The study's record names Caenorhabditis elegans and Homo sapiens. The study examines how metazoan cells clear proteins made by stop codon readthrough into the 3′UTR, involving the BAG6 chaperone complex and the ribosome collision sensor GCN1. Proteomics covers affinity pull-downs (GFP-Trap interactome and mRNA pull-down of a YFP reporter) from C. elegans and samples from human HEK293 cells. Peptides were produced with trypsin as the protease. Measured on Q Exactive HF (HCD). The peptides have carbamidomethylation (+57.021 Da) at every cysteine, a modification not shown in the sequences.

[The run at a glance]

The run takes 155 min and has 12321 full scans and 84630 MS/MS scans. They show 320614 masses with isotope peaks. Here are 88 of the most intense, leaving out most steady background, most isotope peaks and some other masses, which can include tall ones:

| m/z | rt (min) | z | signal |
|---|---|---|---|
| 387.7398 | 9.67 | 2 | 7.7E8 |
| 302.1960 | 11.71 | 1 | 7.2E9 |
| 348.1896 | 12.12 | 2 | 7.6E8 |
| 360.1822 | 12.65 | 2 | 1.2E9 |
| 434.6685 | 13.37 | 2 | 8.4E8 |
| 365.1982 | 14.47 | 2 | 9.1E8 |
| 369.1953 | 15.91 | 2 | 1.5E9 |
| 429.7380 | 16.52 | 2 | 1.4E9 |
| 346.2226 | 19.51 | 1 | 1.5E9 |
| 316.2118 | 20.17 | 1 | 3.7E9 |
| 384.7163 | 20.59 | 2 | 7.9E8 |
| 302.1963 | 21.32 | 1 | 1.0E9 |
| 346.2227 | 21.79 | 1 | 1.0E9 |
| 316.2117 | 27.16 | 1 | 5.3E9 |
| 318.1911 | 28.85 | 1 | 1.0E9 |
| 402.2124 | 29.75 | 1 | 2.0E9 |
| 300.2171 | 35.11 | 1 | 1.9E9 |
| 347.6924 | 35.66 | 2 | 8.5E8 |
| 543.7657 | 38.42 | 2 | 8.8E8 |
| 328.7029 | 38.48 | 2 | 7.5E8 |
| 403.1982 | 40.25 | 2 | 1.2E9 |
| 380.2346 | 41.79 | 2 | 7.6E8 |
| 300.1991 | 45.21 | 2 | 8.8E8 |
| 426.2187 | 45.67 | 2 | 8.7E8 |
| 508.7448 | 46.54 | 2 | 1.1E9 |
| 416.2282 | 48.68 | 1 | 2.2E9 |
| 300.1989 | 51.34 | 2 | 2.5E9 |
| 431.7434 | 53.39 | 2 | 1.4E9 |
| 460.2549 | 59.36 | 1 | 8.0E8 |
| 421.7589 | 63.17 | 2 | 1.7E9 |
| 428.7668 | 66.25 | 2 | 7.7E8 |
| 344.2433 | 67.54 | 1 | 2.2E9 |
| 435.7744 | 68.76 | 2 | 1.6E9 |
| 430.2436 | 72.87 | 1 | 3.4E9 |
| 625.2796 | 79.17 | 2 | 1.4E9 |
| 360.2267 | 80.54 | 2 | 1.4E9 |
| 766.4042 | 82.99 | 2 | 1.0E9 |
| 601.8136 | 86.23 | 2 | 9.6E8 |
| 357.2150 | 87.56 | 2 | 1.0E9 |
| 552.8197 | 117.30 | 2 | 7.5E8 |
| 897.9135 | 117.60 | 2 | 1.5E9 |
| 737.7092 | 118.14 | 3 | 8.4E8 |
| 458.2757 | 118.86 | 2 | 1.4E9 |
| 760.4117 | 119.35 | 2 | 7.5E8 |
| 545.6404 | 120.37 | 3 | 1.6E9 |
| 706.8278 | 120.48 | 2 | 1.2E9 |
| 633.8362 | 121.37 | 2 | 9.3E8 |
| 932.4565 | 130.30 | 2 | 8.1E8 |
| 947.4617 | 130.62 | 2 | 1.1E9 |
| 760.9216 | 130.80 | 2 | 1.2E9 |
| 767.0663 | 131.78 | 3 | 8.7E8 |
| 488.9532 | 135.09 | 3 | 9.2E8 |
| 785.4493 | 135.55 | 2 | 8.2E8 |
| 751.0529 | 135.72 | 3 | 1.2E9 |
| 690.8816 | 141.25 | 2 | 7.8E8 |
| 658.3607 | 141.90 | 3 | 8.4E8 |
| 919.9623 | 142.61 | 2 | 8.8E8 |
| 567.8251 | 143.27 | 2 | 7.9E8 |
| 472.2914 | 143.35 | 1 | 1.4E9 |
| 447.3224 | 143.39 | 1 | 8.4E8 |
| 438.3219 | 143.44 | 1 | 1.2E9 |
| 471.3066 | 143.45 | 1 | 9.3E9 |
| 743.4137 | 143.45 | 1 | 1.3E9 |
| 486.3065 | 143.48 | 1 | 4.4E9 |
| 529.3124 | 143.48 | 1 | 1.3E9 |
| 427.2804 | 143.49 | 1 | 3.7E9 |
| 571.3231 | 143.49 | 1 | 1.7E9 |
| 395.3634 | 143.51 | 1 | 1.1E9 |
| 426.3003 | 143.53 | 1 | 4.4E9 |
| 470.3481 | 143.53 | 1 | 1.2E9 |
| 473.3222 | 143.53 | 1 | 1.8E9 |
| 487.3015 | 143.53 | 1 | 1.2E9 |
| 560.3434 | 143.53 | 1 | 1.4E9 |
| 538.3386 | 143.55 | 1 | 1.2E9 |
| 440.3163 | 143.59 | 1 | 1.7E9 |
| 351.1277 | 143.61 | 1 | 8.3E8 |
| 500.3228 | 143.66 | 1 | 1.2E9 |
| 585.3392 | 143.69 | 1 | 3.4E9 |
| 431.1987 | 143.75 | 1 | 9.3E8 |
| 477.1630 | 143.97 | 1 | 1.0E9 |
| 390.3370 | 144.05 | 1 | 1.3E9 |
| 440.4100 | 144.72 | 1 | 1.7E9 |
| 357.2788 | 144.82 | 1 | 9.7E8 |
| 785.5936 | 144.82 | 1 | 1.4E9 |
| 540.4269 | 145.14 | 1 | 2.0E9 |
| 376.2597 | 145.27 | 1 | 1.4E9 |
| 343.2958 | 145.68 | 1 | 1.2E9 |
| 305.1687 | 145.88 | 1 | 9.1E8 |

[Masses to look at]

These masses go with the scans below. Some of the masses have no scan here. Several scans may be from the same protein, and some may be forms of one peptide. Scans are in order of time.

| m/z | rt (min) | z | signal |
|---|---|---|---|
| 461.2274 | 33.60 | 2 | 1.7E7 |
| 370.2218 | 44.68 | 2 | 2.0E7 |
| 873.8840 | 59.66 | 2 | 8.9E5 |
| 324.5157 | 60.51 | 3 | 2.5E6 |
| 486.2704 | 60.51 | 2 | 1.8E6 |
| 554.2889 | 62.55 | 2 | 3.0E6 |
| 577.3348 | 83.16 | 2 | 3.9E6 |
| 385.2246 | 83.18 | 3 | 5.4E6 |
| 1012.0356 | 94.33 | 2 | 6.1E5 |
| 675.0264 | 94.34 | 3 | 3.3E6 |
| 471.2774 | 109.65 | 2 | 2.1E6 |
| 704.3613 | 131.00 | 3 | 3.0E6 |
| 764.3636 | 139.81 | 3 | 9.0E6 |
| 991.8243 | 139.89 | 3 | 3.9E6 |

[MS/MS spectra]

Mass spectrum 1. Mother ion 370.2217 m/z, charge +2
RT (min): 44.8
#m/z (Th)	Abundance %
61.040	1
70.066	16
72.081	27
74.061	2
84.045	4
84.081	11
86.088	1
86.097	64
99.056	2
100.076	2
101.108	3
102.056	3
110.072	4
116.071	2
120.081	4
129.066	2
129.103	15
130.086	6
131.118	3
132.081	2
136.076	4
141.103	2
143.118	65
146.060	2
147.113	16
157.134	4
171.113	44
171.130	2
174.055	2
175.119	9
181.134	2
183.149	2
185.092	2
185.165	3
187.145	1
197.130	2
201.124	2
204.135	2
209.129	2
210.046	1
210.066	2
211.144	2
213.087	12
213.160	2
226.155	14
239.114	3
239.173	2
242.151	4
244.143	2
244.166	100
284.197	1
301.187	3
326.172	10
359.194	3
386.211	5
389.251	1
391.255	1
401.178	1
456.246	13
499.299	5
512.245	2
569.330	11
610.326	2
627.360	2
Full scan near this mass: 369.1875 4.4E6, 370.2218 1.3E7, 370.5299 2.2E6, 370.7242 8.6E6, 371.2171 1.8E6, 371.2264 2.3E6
Peak assignments:
mz,ion
147.113,y1 +K
244.166,y2 +P
359.194,y3 +D
456.246,y4 +P
569.330,y5 +L
171.113,b2 +IG
284.197,b3 +L
129.103,y1-18
130.086,y1-17
226.155,y2-18
143.118,a2
183.149,int LP-28
185.092,int PD-28
211.144,int LP
213.087,int PD
326.172,int LPD
70.066,imm. P
84.081,imm. K-17
86.097,imm. L/I
101.108,imm. K
Leading candidate: IGLPDPK
Estimated probability: 0.75
From: USP domain-containing protein (C34F6.9, O17646), if the peptide is right

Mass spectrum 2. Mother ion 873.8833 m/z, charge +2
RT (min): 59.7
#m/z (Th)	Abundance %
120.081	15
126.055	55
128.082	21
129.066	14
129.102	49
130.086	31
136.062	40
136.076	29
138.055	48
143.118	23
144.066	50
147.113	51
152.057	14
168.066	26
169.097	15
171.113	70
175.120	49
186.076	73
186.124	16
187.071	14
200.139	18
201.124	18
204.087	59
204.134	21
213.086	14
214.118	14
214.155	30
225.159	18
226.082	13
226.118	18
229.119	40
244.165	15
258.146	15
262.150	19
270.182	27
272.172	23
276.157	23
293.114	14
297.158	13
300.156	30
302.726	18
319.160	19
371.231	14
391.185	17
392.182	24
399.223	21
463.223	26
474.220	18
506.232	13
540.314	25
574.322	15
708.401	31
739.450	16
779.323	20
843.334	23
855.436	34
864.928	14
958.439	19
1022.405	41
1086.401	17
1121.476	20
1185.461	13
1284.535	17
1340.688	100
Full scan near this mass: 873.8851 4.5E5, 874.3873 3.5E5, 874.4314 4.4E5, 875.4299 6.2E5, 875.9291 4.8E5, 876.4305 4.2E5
Peak assignments:
mz,ion
147.113,y1 +K
843.334,y7
1086.401,y9 +DQ
1185.461,y10 +V
171.113,b2 +VA
270.182,b3 +V
399.223,b4 +E
129.102,y1-18
130.086,y1-17
779.323,y7-64
1022.405,y9-64
1121.476,y10-64
1284.535,y11-64
143.118,a2
371.231,a4
136.076,imm. Y
Leading candidate: VAVEYVDQSGEEM(+15.99)M(+15.99)K
Estimated probability: 0.99
From: Mitotic checkpoint protein bub-3 (bub-3, Q9XWH0)

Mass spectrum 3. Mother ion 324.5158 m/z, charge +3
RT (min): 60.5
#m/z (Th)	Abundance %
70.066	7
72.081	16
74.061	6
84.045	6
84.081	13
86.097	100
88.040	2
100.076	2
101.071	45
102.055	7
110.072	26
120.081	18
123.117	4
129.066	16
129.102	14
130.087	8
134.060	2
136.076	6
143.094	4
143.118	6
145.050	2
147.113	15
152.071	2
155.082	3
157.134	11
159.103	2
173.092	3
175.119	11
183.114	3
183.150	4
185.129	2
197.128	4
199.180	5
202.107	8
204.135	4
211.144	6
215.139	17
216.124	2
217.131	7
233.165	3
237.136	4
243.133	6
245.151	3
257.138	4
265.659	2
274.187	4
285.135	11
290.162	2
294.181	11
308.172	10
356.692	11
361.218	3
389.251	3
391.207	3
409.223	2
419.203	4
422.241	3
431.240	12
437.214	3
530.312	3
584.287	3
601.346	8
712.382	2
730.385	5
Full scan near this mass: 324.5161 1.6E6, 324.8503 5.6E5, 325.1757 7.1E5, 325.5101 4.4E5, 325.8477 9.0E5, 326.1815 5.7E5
Peak assignments:
mz,ion
147.113,y1 +K
74.061,y1^2+
294.181,y2 +F
431.240,y3 +H
216.124,y3^2+
530.312,y4 +V
265.659,y4^2+
601.346,y5 +A
730.385,y6 +E
422.241,y7^2+ +L
129.066,b2 +GA
129.102,y1-18
130.087,y1-17
712.382,y6-18
356.692,y6-18^2+
101.071,a2
157.134,int AL-28
185.129,int AL
215.139,int LE-28
237.136,int VH
243.133,int LE
257.138,int HF-28
285.135,int HF
308.172,int AVH
437.214,int EAVH
72.081,imm. V
84.045,imm. E-18
84.081,imm. K-17
86.097,imm. L/I
102.055,imm. E
110.072,imm. H
120.081,imm. F
Leading candidate: GALEAVHFK
Estimated probability: 0.99
From: Trafficking protein particle complex subunit 3 homolog (trpp-3, P34605)

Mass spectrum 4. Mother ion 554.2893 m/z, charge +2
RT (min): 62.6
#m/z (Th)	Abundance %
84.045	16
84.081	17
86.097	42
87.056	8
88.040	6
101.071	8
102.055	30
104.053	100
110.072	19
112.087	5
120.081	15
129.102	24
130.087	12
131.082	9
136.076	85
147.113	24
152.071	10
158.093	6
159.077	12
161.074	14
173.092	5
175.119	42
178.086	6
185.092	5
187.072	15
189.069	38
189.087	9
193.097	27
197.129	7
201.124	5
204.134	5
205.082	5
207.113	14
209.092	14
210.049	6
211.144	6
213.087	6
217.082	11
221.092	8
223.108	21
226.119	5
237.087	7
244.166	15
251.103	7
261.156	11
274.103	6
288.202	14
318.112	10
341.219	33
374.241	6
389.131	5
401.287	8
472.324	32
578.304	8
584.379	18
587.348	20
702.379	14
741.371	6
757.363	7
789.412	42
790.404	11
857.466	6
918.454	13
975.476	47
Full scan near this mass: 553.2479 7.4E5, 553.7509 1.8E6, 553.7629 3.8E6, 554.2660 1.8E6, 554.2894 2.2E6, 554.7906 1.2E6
Peak assignments:
mz,ion
147.113,y1 +K
261.156,y2 +N
374.241,y3 +L
584.379,y5 +PL
251.103,b2 +YS
129.102,y1-18
130.087,y1-17
223.108,a2
274.103,int SAD
341.219,int LLN
84.081,imm. K-17
86.097,imm. L/I
87.056,imm. N
88.040,imm. D
136.076,imm. Y
Leading candidate: YSSADPLLNK
Estimated probability: 0.98
From: Putative inositol monophosphatase 3 (gpap-1, Q5ZEQ3)
Further peaks fit a co-eluting peptide: MGESDDAILR [z=2] - y1 175.119, b2 189.069, y2 288.202, b3 318.112, y3 401.287, y4 472.324, y5 587.348, y6 702.379, y7 789.412, y8 918.454, y9 975.476

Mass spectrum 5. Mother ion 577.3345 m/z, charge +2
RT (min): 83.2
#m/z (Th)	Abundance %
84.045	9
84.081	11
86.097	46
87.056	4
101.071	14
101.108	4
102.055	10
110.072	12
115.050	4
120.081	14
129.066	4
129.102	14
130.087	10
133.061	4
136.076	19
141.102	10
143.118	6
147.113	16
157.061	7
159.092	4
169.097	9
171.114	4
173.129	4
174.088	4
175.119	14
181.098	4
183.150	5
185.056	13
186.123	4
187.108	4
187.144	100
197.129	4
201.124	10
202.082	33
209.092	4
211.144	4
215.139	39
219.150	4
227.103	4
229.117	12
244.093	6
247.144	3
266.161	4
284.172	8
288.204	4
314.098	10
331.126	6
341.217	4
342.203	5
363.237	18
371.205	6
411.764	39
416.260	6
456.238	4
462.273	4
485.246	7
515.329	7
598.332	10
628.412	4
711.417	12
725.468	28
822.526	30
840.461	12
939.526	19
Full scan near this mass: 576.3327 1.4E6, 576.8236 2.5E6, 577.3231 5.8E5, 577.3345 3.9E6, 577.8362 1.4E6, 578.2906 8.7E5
Peak assignments:
mz,ion
147.113,y1 +K
284.172,y2 +H
371.205,y3 +S
485.246,y4 +N
598.332,y5 +L
711.417,y6 +L
840.461,y7 +E
939.526,y8 +V
215.139,b2 +TI
129.102,y1-18
130.087,y1-17
266.161,y2-18
197.129,b2-18
187.144,a2
341.217,int LLN
342.203,int IVE
84.045,imm. E-18
84.081,imm. K-17
86.097,imm. L/I
87.056,imm. N
101.108,imm. K
102.055,imm. E
110.072,imm. H
Leading candidate: TIVELLNSHK
Estimated probability: 0.99
From: Glutaredoxin 3 (glrx-3, H2KZJ5)

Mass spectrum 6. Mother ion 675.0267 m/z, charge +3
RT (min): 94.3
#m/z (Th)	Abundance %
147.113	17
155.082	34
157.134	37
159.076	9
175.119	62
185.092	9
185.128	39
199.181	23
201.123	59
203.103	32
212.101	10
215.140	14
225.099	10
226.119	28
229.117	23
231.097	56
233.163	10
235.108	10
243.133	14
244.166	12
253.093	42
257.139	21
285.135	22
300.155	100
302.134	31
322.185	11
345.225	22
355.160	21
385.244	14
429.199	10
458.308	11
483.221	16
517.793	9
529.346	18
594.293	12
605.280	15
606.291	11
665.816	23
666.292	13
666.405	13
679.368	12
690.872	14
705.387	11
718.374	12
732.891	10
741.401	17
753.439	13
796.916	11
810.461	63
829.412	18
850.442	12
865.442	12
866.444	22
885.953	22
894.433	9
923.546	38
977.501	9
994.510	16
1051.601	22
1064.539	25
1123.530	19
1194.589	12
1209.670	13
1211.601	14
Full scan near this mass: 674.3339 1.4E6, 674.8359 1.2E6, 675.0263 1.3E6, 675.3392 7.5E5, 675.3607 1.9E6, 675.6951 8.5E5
Peak assignments:
mz,ion
175.119,y1 +R
345.225,y3 +AV
458.308,y4 +L
529.346,y5 +A
666.405,y6 +H
753.439,y7 +S
810.461,y8 +G
923.546,y9 +L
1051.601,y10 +Q
1209.670,y12 +GT
690.872,y14^2+ +GN
741.401,y15^2+ +T
185.128,b2 +LA
300.155,b3 +D
517.793,y10-17^2+
796.916,y16-18^2+
866.444,b18-18^2+
157.134,a2
322.185,int HAL
429.199,int ADIE
Leading candidate: LADIETGNGTQLGSHALAVR
Estimated probability: 0.99
From: Mitotic checkpoint protein bub-3 (bub-3, Q9XWH0)

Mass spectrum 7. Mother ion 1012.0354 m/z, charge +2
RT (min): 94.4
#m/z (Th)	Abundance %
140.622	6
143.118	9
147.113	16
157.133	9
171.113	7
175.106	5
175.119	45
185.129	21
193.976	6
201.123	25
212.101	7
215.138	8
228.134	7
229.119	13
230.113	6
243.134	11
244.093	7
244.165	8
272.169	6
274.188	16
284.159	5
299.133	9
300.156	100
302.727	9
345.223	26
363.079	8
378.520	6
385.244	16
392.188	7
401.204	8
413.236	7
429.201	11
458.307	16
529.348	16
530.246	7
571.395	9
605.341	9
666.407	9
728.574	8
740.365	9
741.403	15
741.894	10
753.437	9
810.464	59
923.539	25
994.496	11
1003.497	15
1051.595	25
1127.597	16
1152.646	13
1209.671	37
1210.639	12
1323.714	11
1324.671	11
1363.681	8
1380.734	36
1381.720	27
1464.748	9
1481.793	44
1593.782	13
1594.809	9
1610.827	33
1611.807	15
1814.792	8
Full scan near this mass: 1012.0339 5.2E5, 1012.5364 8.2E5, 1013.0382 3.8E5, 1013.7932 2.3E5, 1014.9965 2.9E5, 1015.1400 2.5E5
Same neutral mass as scan 6, at another charge and at about the same time. The peaks in common include scan 6's y5, y6, y7, y8, y9, y10, y12 and y15^2+.
Peak assignments:
mz,ion
175.119,y1 +R
274.188,y2 +V
345.223,y3 +A
458.307,y4 +L
529.348,y5 +A
666.407,y6 +H
753.437,y7 +S
810.464,y8 +G
923.539,y9 +L
1051.595,y10 +Q
1152.646,y11 +T
1209.671,y12 +G
605.341,y12^2+
1323.714,y13 +N
1380.734,y14 +G
1481.793,y15 +T
741.403,y15^2+
1610.827,y16 +E
185.129,b2 +LA
300.156,b3 +D
413.236,b4 +I
1464.748,y15-17
1593.782,y16-17
157.133,a2
385.244,a4
143.118,int LG-28
171.113,int LG
201.123,int DI-28
212.101,int TQ-18
215.138,int IE-28
229.119,int DI
230.113,int TQ
243.134,int IE
401.204,int IETG
429.201,int ADIE
Leading candidate: LADIETGNGTQLGSHALAVR
Estimated probability: 0.99
From: Mitotic checkpoint protein bub-3 (bub-3, Q9XWH0)

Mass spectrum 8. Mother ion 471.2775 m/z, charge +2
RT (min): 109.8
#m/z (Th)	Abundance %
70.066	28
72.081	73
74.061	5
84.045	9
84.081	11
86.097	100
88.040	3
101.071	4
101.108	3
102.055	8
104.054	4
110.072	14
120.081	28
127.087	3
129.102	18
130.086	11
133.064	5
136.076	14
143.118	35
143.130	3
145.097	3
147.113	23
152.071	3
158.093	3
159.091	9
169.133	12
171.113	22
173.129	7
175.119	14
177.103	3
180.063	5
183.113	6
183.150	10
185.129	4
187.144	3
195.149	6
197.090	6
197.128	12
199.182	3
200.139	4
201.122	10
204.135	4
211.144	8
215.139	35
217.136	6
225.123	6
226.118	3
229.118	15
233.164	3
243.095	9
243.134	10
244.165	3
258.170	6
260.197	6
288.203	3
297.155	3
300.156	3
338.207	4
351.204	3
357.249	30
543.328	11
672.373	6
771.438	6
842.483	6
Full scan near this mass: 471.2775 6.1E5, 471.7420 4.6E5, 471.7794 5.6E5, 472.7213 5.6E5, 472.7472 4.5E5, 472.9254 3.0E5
Peak assignments:
mz,ion
147.113,y1 +K
260.197,y2 +L
357.249,y3 +P
543.328,y4 +W
672.373,y5 +E
771.438,y6 +V
842.483,y7 +A
171.113,b2 +VA
129.102,y1-18
130.086,y1-17
143.118,a2
183.150,int PL-28
201.122,int VE-28
211.144,int PL
229.118,int VE
300.156,int AVE
70.066,imm. P
72.081,imm. V
84.045,imm. E-18
84.081,imm. K-17
86.097,imm. L/I
101.108,imm. K
102.055,imm. E
159.091,imm. W
Leading candidate: VAVEWPLK
Estimated probability: 0.99
From: acylaminoacyl-peptidase (dpf-5, Q9TYX1)

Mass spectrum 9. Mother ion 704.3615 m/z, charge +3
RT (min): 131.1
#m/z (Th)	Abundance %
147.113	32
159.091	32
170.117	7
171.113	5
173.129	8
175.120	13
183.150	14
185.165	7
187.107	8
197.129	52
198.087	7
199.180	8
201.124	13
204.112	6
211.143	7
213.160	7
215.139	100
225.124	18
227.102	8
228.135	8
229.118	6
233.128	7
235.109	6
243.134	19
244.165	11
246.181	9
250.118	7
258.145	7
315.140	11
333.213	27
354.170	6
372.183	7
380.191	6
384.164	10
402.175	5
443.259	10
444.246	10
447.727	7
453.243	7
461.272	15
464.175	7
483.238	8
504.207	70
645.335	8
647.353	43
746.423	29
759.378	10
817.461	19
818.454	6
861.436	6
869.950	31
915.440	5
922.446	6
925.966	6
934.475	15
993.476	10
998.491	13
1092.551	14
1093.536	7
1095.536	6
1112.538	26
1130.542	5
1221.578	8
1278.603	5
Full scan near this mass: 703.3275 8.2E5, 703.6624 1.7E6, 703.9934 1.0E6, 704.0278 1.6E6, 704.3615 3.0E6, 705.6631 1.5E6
Peak assignments:
mz,ion
147.113,y1 +K
246.181,y2 +V
333.213,y3 +S
461.272,y4 +Q
647.353,y5 +W
746.423,y6 +V
817.461,y7 +A
869.950,y14^2+
934.475,y15^2+ +E
243.134,b2 +EI
1130.542,b9
443.259,y4-18
444.246,y4-17
861.436,y14-17^2+
925.966,y15-17^2+
225.124,b2-18
354.170,b3-18
998.491,b8-18
1112.538,b9-18
215.139,a2
171.113,int AV
187.107,int SV
201.124,int LD-28
227.102,int EP
229.118,int LD
235.109,int YA
384.164,int WQS-18
402.175,int WQS
464.175,int DNYA
645.335,int PYRLD
759.378,int PYRLDN
159.091,imm. W
Leading candidate: EIEPYRLDNYAVWQSVK as its M+1 isotope
Estimated probability: 0.99
From: Putative inositol monophosphatase 3 (gpap-1, Q5ZEQ3)

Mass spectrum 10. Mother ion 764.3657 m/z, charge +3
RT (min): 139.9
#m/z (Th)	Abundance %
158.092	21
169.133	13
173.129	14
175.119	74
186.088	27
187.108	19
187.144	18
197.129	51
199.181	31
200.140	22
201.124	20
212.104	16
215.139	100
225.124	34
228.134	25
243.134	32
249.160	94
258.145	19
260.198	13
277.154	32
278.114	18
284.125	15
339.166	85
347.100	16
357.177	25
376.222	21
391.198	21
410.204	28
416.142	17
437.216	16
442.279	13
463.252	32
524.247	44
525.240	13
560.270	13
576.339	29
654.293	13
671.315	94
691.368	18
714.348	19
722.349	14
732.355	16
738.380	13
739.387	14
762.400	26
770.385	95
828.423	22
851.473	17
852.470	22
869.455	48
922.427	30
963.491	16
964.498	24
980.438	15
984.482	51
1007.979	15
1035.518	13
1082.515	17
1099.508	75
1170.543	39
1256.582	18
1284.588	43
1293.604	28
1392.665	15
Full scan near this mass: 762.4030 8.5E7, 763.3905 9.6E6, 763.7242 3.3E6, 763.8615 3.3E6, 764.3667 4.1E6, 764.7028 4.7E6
Peak assignments:
mz,ion
376.222,y3 +TQK
463.252,y4 +S
576.339,y5 +L
691.368,y6 +D
762.400,y7 +A
922.427,y8 +C
1035.518,y9 +L
1293.604,y11 +EE
1392.665,y12 +V
1007.979,y17^2+
277.154,b2 +IY
391.198,b3 +N
1256.582,b10
258.145,y2-17
249.160,a2
339.166,int NLE-18
347.100,int CAD
357.177,int NLE
Leading candidate: IYNLEEHVEELCADLSTQK
Estimated probability: 0.99
From: acylaminoacyl-peptidase (dpf-5, Q9TYX1)

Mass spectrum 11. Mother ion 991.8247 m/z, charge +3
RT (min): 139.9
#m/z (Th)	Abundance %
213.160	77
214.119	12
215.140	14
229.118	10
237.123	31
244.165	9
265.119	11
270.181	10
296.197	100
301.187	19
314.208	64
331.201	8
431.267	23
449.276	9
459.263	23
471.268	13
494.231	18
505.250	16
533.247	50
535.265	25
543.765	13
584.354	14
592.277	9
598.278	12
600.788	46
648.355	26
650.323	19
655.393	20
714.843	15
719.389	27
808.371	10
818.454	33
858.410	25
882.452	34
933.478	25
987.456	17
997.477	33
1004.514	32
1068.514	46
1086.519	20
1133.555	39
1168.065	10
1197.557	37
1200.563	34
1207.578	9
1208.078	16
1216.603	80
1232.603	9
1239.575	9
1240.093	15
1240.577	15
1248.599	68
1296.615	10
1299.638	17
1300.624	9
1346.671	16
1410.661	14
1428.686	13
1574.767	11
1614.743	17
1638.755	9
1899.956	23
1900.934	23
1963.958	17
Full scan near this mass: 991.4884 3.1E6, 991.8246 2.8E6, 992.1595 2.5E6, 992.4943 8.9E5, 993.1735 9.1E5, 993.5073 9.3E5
Peak assignments:
mz,ion
535.265,y4
648.355,y5 +I
719.389,y6 +A
882.452,y7 +Y
997.477,y8 +D
1068.514,y9 +A
1197.557,y10 +E
1296.615,y11 +V
1410.661,y12 +N
1638.755,y14 +EV
1963.958,y17 +PLD
1248.599,y22^2+
213.160,b2 +VL
314.208,b3 +T
505.250,b9^2+
471.268,y4-64
584.354,y5-64
655.393,y6-64
818.454,y7-64
933.478,y8-64
1004.514,y9-64
1133.555,y10-64
1346.671,y12-64
1899.956,y17-64
1216.603,y22-64^2+
1239.575,y22-18^2+
1240.093,y22-17^2+
1428.686,y25-17^2+
296.197,b3-18
459.263,b4-18
214.119,int VN
215.140,int LT
229.118,int LD
237.123,int TY-28
265.119,int TY
533.247,int PPSNH
Leading candidate: VLTYPPSNHPLDEVNVEADYAINM(+15.99)VR as its M+1 isotope
Estimated probability: 0.99
From: acylaminoacyl-peptidase (dpf-5, Q9TYX1)

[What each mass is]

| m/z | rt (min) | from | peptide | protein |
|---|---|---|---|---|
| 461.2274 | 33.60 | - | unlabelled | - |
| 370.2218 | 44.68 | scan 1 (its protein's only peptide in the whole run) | IGLPDPK (uncertain) | C34F6.9, if the peptide is right (rests on one peptide) |
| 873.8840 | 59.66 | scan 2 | VAVEYVDQSGEEM(+15.99)M(+15.99)K | bub-3 |
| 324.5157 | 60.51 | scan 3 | GALEAVHFK | trpp-3 |
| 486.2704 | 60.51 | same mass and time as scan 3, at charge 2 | GALEAVHFK | trpp-3 |
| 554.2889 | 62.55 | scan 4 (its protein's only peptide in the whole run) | YSSADPLLNK | gpap-1 (rests on one peptide) |
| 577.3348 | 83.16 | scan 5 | TIVELLNSHK | glrx-3 |
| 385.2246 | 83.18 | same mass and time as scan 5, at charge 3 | TIVELLNSHK | glrx-3 |
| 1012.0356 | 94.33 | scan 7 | LADIETGNGTQLGSHALAVR | bub-3 |
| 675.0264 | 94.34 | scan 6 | LADIETGNGTQLGSHALAVR | bub-3 |
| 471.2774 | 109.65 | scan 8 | VAVEWPLK | dpf-5 |
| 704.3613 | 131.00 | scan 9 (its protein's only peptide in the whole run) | EIEPYRLDNYAVWQSVK as its M+1 isotope | gpap-1 (rests on one peptide) |
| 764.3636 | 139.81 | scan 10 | IYNLEEHVEELCADLSTQK | dpf-5 |
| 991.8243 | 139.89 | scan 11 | VLTYPPSNHPLDEVNVEADYAINM(+15.99)VR as its M+1 isotope | dpf-5 |

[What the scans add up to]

- Scans 2, 6 and 7: 2 peptides of Mitotic checkpoint protein bub-3 (bub-3, Q9XWH0). These scans cover residues 94-113 and 218-232 of its 343 residues.
- Scans 4 and 9: 2 peptides of Putative inositol monophosphatase 3 (gpap-1, Q5ZEQ3). These scans cover residues 129-145 and 316-325 of its 348 residues.
- Scans 8, 10 and 11: 3 peptides of acylaminoacyl-peptidase (dpf-5, Q9TYX1). These scans cover residues 127-145, 332-339 and 704-729 of its 737 residues.